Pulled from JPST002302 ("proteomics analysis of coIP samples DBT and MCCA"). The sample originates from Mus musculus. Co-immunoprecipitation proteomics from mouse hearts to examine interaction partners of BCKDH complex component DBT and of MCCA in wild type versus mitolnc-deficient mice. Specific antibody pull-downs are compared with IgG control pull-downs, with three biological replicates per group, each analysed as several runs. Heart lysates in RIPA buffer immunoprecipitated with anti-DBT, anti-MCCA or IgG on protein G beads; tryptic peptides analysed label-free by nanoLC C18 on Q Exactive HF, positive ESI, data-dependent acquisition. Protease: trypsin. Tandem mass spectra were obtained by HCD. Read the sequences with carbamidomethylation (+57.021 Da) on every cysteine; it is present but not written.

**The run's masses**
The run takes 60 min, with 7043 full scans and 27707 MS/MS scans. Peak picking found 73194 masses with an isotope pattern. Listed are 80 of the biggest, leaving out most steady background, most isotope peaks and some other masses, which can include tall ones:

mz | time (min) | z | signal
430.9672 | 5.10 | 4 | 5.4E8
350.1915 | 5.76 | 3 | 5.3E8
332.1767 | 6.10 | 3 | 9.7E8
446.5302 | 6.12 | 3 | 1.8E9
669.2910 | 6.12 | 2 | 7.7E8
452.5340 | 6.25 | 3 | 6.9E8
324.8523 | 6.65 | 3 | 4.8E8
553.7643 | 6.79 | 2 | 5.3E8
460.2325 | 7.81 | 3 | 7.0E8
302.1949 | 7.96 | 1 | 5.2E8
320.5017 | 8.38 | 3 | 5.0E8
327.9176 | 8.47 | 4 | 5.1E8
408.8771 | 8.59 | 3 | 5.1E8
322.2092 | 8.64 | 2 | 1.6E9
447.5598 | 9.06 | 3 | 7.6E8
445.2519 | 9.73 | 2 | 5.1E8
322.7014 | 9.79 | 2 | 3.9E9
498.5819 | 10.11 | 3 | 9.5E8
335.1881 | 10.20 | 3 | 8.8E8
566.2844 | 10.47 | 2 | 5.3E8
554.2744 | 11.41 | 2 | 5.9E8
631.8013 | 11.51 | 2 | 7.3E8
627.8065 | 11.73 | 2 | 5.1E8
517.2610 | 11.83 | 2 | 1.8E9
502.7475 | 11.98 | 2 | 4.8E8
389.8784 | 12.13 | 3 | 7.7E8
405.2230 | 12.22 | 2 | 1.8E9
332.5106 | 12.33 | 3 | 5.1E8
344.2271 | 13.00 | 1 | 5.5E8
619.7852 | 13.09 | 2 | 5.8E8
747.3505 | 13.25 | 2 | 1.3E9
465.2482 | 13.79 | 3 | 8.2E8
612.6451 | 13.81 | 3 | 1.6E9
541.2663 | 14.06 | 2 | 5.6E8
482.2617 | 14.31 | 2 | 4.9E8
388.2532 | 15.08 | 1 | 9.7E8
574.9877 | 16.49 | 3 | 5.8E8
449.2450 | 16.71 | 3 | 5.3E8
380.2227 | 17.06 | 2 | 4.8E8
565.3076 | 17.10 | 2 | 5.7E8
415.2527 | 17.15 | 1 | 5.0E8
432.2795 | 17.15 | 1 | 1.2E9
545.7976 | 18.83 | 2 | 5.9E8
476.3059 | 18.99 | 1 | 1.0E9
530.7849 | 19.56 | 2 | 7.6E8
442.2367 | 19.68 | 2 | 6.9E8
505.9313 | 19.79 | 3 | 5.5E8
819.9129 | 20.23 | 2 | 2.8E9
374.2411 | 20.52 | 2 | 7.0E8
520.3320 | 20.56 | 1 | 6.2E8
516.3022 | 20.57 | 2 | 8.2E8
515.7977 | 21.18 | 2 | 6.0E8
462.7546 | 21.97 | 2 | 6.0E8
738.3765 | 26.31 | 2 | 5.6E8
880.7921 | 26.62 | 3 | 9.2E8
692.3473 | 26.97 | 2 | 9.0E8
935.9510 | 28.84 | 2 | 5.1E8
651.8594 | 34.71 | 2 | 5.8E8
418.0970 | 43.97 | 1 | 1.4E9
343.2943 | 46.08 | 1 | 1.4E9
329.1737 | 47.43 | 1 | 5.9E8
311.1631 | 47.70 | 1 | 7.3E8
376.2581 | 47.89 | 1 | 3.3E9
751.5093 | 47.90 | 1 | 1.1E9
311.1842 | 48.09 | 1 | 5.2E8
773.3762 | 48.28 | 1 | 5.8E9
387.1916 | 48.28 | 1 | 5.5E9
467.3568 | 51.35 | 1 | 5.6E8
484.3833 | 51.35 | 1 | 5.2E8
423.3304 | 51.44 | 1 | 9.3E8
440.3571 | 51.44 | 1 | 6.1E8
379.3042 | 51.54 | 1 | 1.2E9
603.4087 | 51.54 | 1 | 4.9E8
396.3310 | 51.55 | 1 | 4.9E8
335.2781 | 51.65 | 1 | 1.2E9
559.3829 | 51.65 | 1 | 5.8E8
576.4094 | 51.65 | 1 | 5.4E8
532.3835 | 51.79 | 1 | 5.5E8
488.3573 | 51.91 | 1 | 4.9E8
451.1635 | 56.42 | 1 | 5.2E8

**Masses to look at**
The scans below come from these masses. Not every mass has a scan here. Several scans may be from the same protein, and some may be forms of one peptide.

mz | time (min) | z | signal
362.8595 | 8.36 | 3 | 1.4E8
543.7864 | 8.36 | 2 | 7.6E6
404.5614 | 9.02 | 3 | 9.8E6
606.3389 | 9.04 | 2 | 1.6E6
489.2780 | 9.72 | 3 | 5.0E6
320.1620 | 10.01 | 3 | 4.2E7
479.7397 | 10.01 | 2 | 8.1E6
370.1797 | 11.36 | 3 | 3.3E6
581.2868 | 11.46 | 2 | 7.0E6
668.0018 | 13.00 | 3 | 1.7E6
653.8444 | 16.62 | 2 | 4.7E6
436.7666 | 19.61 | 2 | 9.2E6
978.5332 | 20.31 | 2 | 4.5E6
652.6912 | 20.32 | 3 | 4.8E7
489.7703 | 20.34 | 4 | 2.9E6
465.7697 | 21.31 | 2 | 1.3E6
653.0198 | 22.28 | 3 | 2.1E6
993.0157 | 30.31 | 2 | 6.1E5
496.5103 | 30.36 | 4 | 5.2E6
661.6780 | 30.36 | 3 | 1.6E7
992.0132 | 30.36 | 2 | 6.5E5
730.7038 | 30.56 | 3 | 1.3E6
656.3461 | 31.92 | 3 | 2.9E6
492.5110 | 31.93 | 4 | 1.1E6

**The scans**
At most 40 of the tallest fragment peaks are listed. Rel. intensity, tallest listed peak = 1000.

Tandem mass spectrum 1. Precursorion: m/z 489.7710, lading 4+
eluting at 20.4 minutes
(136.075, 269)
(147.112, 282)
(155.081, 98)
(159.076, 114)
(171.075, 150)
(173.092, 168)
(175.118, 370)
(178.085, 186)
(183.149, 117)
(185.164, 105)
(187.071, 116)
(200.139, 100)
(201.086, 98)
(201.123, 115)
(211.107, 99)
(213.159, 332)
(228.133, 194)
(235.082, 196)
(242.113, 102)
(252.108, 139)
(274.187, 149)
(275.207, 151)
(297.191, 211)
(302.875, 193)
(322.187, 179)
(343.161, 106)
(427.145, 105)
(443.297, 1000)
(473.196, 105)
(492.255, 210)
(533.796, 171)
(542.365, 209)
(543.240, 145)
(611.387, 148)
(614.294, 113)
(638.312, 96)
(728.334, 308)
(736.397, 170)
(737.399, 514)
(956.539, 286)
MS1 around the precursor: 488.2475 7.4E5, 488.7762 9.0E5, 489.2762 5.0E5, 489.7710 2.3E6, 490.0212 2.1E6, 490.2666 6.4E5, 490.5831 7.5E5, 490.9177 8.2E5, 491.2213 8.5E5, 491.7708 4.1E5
Peptide matches:
- ATSTAELVVQGEEVVPAKK, probability 0.90
From: Titin (Ttn, A2ASS6)
Matched peaks: y1 at 147.112, b2-H2O at 155.081, b2 at 173.092, b3-H2O at 242.113, y2 at 275.207, int PAK at 297.191, b4-H2O at 343.161, y4 at 443.297, y10-H2O²⁺ at 533.796, y5 at 542.365, b6-H2O at 543.240, y9 at 956.539

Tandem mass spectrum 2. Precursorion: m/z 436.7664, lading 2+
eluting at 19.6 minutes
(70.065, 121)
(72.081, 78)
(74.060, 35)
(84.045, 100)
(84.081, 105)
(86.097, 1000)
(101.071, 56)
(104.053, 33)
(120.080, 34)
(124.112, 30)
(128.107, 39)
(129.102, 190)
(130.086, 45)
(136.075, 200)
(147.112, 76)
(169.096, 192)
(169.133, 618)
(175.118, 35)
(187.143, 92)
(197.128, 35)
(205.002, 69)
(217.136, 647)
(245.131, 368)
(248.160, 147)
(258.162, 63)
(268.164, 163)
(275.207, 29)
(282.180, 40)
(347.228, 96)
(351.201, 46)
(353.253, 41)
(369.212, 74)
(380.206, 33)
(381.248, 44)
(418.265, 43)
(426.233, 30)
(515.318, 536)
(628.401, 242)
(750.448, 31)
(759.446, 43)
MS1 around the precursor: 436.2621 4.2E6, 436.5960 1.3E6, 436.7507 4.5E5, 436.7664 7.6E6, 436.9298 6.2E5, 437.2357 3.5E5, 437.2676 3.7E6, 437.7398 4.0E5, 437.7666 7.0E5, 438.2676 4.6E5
Peptide matches:
- LMIPAVTK, probability 0.99
From: Titin (Ttn, A2ASS6)
Matched peaks: imm(P) at 70.065, imm(V) at 72.081, imm(T) at 74.060, imm(K-NH3) at 84.081, imm(L/I) at 86.097, imm(M) at 104.053, y1-H2O at 129.102, y1-NH3 at 130.086, y1 at 147.112, int PA at 169.096, a2 at 217.136, b2 at 245.131, y2 at 248.160, y5²⁺ at 258.162, int PAV at 268.164, int IPA at 282.180, y3 at 347.228, int PAVT at 369.212, int IPAV at 381.248, y4 at 418.265, y5 at 515.318, y6 at 628.401, y7 at 759.446

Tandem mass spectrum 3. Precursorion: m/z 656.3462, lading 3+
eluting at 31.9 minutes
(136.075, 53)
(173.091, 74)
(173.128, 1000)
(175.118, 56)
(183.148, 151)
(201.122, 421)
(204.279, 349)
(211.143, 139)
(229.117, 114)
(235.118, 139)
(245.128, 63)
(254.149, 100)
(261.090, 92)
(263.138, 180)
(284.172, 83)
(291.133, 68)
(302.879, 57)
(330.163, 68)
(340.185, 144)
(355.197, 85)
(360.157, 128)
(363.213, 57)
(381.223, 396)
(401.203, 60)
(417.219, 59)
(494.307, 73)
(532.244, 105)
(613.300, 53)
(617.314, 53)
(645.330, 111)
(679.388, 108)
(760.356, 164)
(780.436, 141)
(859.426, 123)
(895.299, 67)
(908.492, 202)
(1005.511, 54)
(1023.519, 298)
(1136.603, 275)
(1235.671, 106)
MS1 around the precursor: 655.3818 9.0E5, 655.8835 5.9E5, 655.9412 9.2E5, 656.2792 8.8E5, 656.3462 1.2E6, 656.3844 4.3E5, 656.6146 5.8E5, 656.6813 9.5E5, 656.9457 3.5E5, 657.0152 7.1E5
Peptide matches:
- SIATVEMVIDGATGQLPHK, probability 0.99
From: Titin (Ttn, A2ASS6)
Matched peaks: int AT at 173.091, a2 at 173.128, int LP-CO at 183.148, b2 at 201.122, int LP at 211.143, int VE at 229.117, int PH at 235.118, b3-H2O at 254.149, int EM at 261.090, y2 at 284.172, int TVE at 330.163, b4-H2O at 355.197, int VEM at 360.157, y3-H2O at 363.213, y3 at 381.223, int ATVE at 401.203, y4 at 494.307, y6 at 679.388, y7 at 780.436, y9 at 908.492, y10-H2O at 1005.511, y10 at 1023.519, y11 at 1136.603, y12 at 1235.671

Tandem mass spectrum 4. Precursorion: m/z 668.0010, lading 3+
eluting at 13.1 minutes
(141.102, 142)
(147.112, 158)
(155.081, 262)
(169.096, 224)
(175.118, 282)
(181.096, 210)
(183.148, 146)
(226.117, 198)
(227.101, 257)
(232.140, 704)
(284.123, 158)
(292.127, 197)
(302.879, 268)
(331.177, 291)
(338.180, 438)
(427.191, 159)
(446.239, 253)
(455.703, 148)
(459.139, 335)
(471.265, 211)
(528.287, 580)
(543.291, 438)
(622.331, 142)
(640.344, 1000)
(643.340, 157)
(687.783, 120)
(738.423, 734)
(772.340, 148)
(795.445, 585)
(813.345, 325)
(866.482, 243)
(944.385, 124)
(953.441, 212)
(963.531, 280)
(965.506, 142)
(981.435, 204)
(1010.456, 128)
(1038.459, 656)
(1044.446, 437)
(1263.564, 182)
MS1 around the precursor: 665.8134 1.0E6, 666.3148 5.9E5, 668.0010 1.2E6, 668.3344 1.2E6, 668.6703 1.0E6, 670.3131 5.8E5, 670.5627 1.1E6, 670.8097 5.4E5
Peptide matches:
- KTQTTTM(+15.99)ATGPEVPPP(+15.99)WK, probability 0.25
- KTQTTTM(+15.99)ATGPEVPPPW(+15.99)K, probability 0.15
The doubt is over which residue is modified.
From: Titin (Ttn, A2ASS6), if the peptide is right
Matched peaks under the best match: y1 at 147.112, int GPE at 284.123, b6²⁺ at 331.177, y3 at 446.239, y4 at 543.291, y5 at 640.344, b6-H2O at 643.340, y8 at 965.506

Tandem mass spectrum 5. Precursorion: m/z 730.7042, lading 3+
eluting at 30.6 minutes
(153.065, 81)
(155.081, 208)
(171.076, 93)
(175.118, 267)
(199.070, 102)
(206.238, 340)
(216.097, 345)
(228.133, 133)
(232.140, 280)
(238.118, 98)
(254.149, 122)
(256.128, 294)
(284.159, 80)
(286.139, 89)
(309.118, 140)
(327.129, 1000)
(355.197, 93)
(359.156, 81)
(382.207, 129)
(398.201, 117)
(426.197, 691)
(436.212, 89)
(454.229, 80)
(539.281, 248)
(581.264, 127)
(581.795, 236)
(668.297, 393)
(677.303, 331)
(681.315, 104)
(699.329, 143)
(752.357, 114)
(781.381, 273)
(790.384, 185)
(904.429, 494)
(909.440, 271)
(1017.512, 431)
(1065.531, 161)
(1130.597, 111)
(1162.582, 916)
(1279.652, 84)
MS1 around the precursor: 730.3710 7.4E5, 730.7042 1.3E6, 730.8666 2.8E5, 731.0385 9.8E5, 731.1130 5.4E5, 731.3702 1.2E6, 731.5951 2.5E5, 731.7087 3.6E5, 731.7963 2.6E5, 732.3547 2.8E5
Peptide matches:
- (+26.02)-DGQVISTSTLPGVQISFSDGR, probability 0.85
From: Titin (Ttn, A2ASS6)
Matched peaks: int PG at 155.081, a2 at 171.076, y1 at 175.118, b2 at 199.070, int QV at 228.133, y2 at 232.140, int PGV at 254.149, b3-H2O at 309.118, b3 at 327.129, int PGVQ at 382.207, a4 at 398.201, b4 at 426.197, b5 at 539.281, y5 at 581.264, y11²⁺ at 581.795, y6 at 668.297, y7 at 781.381, y8 at 909.440, y10 at 1065.531, y11 at 1162.582

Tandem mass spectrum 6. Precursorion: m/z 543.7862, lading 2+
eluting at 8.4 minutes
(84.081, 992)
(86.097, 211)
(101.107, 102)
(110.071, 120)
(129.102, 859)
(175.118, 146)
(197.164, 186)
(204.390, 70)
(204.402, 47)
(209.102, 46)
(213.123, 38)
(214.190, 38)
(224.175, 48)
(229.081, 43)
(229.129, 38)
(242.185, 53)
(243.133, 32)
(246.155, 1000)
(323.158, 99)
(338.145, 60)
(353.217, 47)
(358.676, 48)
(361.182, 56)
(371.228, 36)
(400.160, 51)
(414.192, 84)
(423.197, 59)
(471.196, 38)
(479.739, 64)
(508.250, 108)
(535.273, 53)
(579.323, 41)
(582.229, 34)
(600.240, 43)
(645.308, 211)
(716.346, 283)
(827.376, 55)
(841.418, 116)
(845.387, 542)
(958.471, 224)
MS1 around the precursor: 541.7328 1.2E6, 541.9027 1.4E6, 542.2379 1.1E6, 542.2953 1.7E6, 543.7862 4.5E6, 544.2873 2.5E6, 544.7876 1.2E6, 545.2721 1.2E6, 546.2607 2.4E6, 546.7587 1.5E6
Peptide matches:
- KIEAHFDAR, probability 0.99
From: Titin (Ttn, A2ASS6)
Matched peaks: imm(K-NH3) at 84.081, imm(L/I) at 86.097, a1 at 101.107, imm(H) at 110.071, y1 at 175.118, int AH at 209.102, b4-NH3²⁺ at 213.123, a2 at 214.190, b2-H2O at 224.175, y2-NH3 at 229.129, b2 at 242.185, int IE at 243.133, y2 at 246.155, y5²⁺ at 323.158, int EAH at 338.145, b3-H2O at 353.217, y6²⁺ at 358.676, y3 at 361.182, b3 at 371.228, int HFD at 400.160, y7-H2O²⁺ at 414.192, y7²⁺ at 423.197, int AHFD at 471.196, y8²⁺ at 479.739, y4 at 508.250, precursor-NH3²⁺ at 535.273, b5 at 579.323, y5 at 645.308, y6 at 716.346, y7-H2O at 827.376, b7 at 841.418, y7 at 845.387, y8 at 958.471

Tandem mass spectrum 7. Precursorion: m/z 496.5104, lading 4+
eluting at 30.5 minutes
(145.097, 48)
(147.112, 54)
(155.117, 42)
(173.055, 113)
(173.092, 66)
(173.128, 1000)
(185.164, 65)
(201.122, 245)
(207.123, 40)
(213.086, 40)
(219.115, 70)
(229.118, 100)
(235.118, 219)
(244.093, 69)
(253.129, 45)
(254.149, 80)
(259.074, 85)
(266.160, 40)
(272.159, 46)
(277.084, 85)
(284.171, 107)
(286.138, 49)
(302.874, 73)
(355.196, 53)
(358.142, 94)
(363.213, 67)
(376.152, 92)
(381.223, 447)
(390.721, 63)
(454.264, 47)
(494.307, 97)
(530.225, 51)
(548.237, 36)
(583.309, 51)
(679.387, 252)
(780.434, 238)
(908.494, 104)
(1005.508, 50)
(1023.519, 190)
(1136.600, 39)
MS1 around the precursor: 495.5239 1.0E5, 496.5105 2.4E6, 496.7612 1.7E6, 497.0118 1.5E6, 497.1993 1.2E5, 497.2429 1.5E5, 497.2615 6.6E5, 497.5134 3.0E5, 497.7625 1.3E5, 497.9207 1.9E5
Relative to scan 3, this peptide measures about 16.00 Da heavier. The peaks in common include scan 3's y2, y3, y4, y6, y7, y9, y10 and y11.
Peptide matches:
- SIATVEM(+15.99)VIDGATGQLPHK, probability 0.99
From: Titin (Ttn, A2ASS6)
Matched peaks: int AT-CO at 145.097, y1 at 147.112, int DG at 173.055, int AT at 173.092, a2 at 173.128, b2 at 201.122, int PH-CO at 207.123, int VE at 229.118, int PH at 235.118, int DGA at 244.093, b3-H2O at 254.149, int EM(+15.99)-H2O at 259.074, y2-H2O at 266.160, b3 at 272.159, int EM(+15.99) at 277.084, y2 at 284.171, int IDG at 286.138, b4-H2O at 355.196, int VEM(+15.99)-H2O at 358.142, y3-H2O at 363.213, int VEM(+15.99) at 376.152, y3 at 381.223, y7²⁺ at 390.721, b5-H2O at 454.264, y4 at 494.307, b6-H2O at 583.309, y6 at 679.387, y7 at 780.434, y9 at 908.494, y10-H2O at 1005.508, y10 at 1023.519, y11 at 1136.600

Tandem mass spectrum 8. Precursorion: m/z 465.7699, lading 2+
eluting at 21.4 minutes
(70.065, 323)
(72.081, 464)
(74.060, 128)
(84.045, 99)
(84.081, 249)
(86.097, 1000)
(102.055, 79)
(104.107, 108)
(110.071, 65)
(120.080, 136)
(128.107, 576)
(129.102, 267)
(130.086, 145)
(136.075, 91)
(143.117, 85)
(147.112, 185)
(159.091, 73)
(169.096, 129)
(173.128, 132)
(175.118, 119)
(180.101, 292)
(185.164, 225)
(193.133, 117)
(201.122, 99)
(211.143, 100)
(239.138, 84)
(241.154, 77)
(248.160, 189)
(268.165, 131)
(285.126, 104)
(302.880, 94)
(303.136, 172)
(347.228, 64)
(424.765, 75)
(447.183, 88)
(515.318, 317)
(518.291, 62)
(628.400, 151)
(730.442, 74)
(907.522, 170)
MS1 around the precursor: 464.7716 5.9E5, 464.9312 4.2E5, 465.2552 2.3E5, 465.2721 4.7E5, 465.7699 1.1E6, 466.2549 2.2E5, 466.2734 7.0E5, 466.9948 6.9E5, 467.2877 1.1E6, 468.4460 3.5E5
Relative to scan 2, the neutral mass is about 58.01 Da heavier. Shared peaks include that scan's y1, y2, y3, y5 and y6. Shifted by that mass: that scan's b2 to 303.136.
Peptide matches:
- (+42.01)-LM(+15.99)IPAVTK, probability 0.85
From: Titin (Ttn, A2ASS6)
Matched peaks: imm(P) at 70.065, imm(V) at 72.081, imm(T) at 74.060, imm(K-NH3) at 84.081, imm(L/I) at 86.097, a1 at 128.107, y1-H2O at 129.102, y1-NH3 at 130.086, y1 at 147.112, int PA at 169.096, y4-NH3²⁺ at 201.122, int IP at 211.143, b2-CH4SO at 239.138, y2 at 248.160, int PAV at 268.165, b2-H2O at 285.126, b2 at 303.136, y3 at 347.228, y5 at 515.318, y6 at 628.400

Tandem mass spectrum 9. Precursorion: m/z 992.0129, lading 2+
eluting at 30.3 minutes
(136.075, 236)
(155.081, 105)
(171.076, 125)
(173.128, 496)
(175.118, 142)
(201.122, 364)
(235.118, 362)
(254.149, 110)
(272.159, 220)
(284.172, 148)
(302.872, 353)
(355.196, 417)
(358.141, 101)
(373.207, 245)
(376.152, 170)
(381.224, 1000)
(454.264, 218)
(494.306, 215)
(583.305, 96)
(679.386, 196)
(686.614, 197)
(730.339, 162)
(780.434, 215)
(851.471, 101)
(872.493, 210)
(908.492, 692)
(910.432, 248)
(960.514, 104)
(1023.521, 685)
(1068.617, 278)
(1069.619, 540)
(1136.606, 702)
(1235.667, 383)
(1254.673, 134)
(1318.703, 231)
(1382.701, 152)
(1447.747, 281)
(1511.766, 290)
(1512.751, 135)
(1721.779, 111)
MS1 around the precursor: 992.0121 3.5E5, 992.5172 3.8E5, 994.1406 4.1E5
Same neutral mass as scan 7, in a different charge state and at about the same time. Shared peaks include scan 7's y2, y3, y4, y6, y7, y9, y10 and y11.
Peptide matches:
- SIATVEM(+15.99)VIDGATGQLPHK, probability 0.99
From: Titin (Ttn, A2ASS6)
Matched peaks: a2 at 173.128, b2 at 201.122, int PH at 235.118, b3-H2O at 254.149, b3 at 272.159, y2 at 284.172, b4-H2O at 355.196, int VEM(+15.99)-H2O at 358.141, b4 at 373.207, int VEM(+15.99) at 376.152, y3 at 381.224, b5-H2O at 454.264, y4 at 494.306, b6-H2O at 583.305, y6 at 679.386, b7-H2O at 730.339, y7 at 780.434, y8 at 851.471, y9 at 908.492, b9 at 960.514, y10 at 1023.521, y11 at 1136.606, y12 at 1235.667, y13-CH4SO at 1318.703, y13 at 1382.701, y14-CH4SO at 1447.747, y14 at 1511.766

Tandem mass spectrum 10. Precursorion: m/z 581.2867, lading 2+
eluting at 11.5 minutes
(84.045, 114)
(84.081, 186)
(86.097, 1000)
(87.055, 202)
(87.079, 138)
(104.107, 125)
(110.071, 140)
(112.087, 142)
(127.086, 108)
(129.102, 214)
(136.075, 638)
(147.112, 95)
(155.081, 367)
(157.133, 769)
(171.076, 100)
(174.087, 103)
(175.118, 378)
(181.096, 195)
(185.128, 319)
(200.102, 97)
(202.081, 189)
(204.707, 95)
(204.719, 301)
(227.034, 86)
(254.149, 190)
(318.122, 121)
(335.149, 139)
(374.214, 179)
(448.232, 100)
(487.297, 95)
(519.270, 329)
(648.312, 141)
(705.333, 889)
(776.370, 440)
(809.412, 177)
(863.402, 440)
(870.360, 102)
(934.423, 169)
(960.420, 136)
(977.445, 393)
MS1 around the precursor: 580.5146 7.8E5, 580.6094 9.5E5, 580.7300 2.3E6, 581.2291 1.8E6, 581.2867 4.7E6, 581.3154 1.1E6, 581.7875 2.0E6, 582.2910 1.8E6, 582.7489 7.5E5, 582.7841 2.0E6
Peptide matches:
- ALNSAGEAICR, probability 0.99
From: a variant or close relative of Titin (Ttn, A2ASS6)
Matched peaks: imm(E-H2O) at 84.045, imm(L/I) at 86.097, imm(N) at 87.055, imm(R-NH3) at 112.087, a2 at 157.133, int NS-CO at 174.087, y1 at 175.118, b2 at 185.128, int NS at 202.081, y2-NH3 at 318.122, y2 at 335.149, y3 at 448.232, y4 at 519.270, y5 at 648.312, y6 at 705.333, y7 at 776.370, b9-H2O at 809.412, y8 at 863.402, y9-NH3 at 960.420, y9 at 977.445

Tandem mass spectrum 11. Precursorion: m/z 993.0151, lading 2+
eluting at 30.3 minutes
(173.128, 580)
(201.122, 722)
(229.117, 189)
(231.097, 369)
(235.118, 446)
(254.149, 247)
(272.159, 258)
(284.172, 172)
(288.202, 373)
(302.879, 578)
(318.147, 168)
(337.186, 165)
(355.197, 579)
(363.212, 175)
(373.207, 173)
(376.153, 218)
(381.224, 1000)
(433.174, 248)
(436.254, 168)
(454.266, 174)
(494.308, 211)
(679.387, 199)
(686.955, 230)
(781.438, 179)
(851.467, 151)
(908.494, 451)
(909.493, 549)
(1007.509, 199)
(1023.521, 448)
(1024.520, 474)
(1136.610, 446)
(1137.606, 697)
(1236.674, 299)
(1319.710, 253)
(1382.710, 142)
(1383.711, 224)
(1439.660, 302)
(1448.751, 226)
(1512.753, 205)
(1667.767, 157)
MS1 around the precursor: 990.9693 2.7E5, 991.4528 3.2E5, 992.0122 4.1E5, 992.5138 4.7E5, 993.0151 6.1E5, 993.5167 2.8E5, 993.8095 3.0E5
Peptide matches:
- SIATVEM(+15.99)VIDGATGQLPHK as its M+2 isotope, probability 0.99
From: Titin (Ttn, A2ASS6)
Matched peaks: a2 at 173.128, b2 at 201.122, int VE at 229.117, int PH at 235.118, b3-H2O at 254.149, b3 at 272.159, y2 at 284.172, b4-H2O at 355.197, y3-H2O at 363.212, b4 at 373.207, int VEM(+15.99) at 376.153, y3 at 381.224, b5-H2O at 454.266, y4 at 494.308, y6 at 679.387, y8 at 851.467, y9 at 908.494, y9 M+1 at 909.493, y10 at 1023.521, y10 M+1 at 1024.520, y11 at 1136.610, y11 M+1 at 1137.606, y13 at 1382.710, y13 M+1 at 1383.711

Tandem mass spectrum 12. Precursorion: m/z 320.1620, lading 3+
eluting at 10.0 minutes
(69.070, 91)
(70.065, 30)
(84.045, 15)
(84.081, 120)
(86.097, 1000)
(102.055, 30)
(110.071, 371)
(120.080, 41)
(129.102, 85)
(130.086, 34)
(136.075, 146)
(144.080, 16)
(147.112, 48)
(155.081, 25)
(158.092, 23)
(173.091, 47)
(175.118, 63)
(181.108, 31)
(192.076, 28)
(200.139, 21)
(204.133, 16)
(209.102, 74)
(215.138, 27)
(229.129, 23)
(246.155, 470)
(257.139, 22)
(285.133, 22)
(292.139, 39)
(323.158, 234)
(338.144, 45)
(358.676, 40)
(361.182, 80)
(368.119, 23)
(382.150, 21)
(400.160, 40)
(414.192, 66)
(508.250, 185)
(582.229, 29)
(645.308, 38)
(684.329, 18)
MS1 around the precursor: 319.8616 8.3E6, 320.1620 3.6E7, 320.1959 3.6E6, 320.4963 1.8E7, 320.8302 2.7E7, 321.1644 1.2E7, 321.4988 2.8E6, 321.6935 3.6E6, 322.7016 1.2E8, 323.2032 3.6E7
Compared with scan 6, this peptide measures about 128.09 Da lighter. Shared peaks include that scan's y1, y2, y3, y4, y5, y5²⁺ and y6²⁺.
Peptide matches:
- IEAHFDAR, probability 0.99
From: Titin (Ttn, A2ASS6)
Matched peaks: imm(E-H2O) at 84.045, imm(L/I) at 86.097, imm(E) at 102.055, imm(H) at 110.071, imm(F) at 120.080, y1-NH3 at 158.092, y1 at 175.118, int AH-CO at 181.108, int AH at 209.102, a2 at 215.138, y2-NH3 at 229.129, y2 at 246.155, int HF-CO at 257.139, int HF at 285.133, y5²⁺ at 323.158, int EAH at 338.144, y6²⁺ at 358.676, y3 at 361.182, int HFD at 400.160, y7-H2O²⁺ at 414.192, y4 at 508.250, y5 at 645.308

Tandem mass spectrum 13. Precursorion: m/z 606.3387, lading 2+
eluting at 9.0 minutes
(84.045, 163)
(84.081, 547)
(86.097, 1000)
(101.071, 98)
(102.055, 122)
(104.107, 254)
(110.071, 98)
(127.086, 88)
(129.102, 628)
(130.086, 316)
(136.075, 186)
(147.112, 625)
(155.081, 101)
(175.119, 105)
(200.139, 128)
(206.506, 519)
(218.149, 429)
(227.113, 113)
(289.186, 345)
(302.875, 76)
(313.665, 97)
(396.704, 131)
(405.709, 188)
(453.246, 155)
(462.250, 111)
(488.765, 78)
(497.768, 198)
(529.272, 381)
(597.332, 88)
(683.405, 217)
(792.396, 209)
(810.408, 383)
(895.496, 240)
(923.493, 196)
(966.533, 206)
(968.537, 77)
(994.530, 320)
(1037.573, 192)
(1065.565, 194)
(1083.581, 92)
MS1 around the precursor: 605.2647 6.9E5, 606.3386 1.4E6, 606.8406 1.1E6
Peptide matches:
- SRSPTPPSIAAK, probability 0.99
From: Titin (Ttn, A2ASS6)
Matched peaks: imm(K-NH3) at 84.081, imm(L/I) at 86.097, y1-H2O at 129.102, y1-NH3 at 130.086, y1 at 147.112, y2-H2O at 200.139, y2 at 218.149, b2-NH3 at 227.113, y3 at 289.186, b6²⁺ at 313.665, b8-H2O²⁺ at 396.704, b8²⁺ at 405.709, b9-H2O²⁺ at 453.246, b9²⁺ at 462.250, b10-H2O²⁺ at 488.765, b10²⁺ at 497.768, b5 at 529.272, precursor-H2O²⁺ at 597.332, y7 at 683.405, b8-H2O at 792.396, b8 at 810.408, a9 at 895.496, b9 at 923.493, a10 at 966.533, y10 at 968.537, b10 at 994.530, a11 at 1037.573, b11 at 1065.565

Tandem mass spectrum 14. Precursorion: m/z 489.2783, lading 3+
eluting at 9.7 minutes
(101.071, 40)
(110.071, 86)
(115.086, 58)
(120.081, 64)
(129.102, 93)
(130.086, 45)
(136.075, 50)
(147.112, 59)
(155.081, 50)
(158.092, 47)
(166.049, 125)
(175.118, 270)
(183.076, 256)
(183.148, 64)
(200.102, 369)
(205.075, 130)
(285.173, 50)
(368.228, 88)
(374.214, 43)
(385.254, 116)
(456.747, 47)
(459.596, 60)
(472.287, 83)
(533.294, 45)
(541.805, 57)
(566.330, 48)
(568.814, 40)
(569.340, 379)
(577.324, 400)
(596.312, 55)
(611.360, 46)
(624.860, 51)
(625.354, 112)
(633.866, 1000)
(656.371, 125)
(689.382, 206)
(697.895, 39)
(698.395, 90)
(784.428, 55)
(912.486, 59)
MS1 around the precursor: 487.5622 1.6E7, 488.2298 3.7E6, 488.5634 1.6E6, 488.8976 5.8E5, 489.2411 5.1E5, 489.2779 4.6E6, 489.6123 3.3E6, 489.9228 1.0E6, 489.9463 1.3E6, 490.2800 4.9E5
Peptide matches:
- AQLAR(+14.02)QQSPSPIR, probability 0.90
From: Titin (Ttn, A2ASS6)
Matched peaks: imm(Q) at 101.071, y1-NH3 at 158.092, y1 at 175.118, b2-NH3 at 183.076, b2 at 200.102, y5²⁺ at 285.173, y3-NH3 at 368.228, y3 at 385.254, y8²⁺ at 456.747, y4 at 472.287, y9-NH3²⁺ at 533.294, y9²⁺ at 541.805, y10-NH3²⁺ at 568.814, y5 at 569.340, y10²⁺ at 577.324, y11-H2O²⁺ at 624.860, y11-NH3²⁺ at 625.354, y11²⁺ at 633.866, y6 at 656.371, y12-NH3²⁺ at 689.382, y12²⁺ at 697.895, y7 at 784.428, y8 at 912.486

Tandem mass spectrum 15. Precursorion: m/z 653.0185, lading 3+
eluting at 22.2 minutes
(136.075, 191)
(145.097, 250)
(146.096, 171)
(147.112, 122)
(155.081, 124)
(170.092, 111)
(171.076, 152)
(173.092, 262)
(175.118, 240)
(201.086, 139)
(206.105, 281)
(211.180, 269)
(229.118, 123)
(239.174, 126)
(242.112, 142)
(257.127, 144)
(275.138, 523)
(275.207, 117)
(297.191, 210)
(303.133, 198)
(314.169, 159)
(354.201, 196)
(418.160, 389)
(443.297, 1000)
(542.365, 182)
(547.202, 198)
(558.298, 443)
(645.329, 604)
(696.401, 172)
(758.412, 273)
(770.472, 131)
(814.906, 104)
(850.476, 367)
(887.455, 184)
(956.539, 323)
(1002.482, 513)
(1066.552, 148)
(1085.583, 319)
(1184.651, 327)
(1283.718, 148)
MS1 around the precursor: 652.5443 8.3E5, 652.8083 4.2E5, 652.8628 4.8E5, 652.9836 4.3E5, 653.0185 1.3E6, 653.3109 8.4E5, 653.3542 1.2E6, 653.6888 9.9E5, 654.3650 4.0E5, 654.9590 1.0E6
Compared with scan 1, this peptide measures about 0.98 Da heavier. Shared peaks include scan 1's b2, y1, y2, y4, y5 and y9.
Peptide matches:
- ATSTAELVVQ(+0.98)GEEVVPAKK, probability 0.99
From: Titin (Ttn, A2ASS6)
Matched peaks: a2 at 145.097, y1 at 147.112, b2-H2O at 155.081, b2 at 173.092, b3-H2O at 242.112, y2 at 275.207, int PAK at 297.191, int AEL at 314.169, y4 at 443.297, y5 at 542.365, y7 at 770.472, y9 at 956.539, y10 at 1085.583, y11 at 1184.651, y12 at 1283.718

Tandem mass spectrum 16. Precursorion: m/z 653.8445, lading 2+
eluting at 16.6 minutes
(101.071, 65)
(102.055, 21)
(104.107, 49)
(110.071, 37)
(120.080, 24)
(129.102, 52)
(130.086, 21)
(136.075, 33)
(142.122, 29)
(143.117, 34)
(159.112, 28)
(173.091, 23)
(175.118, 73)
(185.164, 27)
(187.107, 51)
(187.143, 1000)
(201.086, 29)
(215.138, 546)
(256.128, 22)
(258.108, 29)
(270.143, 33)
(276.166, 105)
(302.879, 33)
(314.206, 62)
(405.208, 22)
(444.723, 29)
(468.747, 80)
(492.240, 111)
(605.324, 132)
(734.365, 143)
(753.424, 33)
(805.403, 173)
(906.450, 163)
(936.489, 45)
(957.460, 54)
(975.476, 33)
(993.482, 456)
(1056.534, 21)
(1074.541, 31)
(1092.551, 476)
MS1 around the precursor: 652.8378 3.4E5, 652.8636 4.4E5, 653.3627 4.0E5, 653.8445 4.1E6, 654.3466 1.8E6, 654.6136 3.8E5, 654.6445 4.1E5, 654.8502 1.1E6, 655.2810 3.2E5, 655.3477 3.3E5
Peptide matches:
- TIVSTAQ(+0.98)ISETR, probability 0.99
From: Titin (Ttn, A2ASS6)
Matched peaks: imm(E) at 102.055, int VS-CO at 159.112, int TA at 173.091, y1 at 175.118, int VS at 187.107, a2 at 187.143, int AQ(+0.98) at 201.086, b2 at 215.138, y2 at 276.166, b3 at 314.206, y3 at 405.208, y8-H2O²⁺ at 444.723, y4 at 492.240, y5 at 605.324, y6 at 734.365, y7 at 805.403, y8 at 906.450, y9-H2O at 975.476, y9 at 993.482, y10-H2O at 1074.541, y10 at 1092.551

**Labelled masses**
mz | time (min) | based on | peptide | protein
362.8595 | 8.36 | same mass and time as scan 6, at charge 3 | KIEAHFDAR | Ttn
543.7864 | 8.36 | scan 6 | KIEAHFDAR | Ttn
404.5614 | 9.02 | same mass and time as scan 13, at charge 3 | SRSPTPPSIAAK | Ttn
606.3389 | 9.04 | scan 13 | SRSPTPPSIAAK | Ttn
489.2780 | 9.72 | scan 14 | AQLAR(+14.02)QQSPSPIR | Ttn
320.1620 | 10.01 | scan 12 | IEAHFDAR | Ttn
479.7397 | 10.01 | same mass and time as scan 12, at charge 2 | IEAHFDAR | Ttn
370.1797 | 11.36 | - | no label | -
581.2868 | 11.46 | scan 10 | ALNSAGEAICR | a variant or close relative of Ttn
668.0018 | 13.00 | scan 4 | KTQTTTM(+15.99)ATGPEVPPP(+15.99)WK (only a guess) | Ttn, if the peptide is right
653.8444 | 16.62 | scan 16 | TIVSTAQ(+0.98)ISETR | Ttn
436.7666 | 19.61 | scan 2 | LMIPAVTK | Ttn
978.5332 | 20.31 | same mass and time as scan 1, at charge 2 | ATSTAELVVQGEEVVPAKK | Ttn
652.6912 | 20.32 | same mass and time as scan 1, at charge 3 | ATSTAELVVQGEEVVPAKK | Ttn
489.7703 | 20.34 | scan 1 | ATSTAELVVQGEEVVPAKK | Ttn
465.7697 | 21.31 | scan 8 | (+42.01)-LM(+15.99)IPAVTK | Ttn
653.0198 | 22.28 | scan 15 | ATSTAELVVQ(+0.98)GEEVVPAKK | Ttn
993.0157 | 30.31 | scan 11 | SIATVEM(+15.99)VIDGATGQLPHK as its M+2 isotope | Ttn
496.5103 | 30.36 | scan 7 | SIATVEM(+15.99)VIDGATGQLPHK | Ttn
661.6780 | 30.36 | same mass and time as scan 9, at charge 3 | SIATVEM(+15.99)VIDGATGQLPHK | Ttn
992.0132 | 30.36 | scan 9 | SIATVEM(+15.99)VIDGATGQLPHK | Ttn
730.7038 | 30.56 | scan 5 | (+26.02)-DGQVISTSTLPGVQISFSDGR | Ttn
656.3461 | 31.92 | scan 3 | SIATVEMVIDGATGQLPHK | Ttn
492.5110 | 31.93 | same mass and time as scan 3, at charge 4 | SIATVEMVIDGATGQLPHK | Ttn

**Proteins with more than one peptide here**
- Scans 1, 2, 3, 5, 6, 7, 8, 9, 10, 11, 12, 13, 14, 15 and 16: 10 peptides of Titin (Ttn, A2ASS6) or of its close relatives. Scan 4 may belong here too.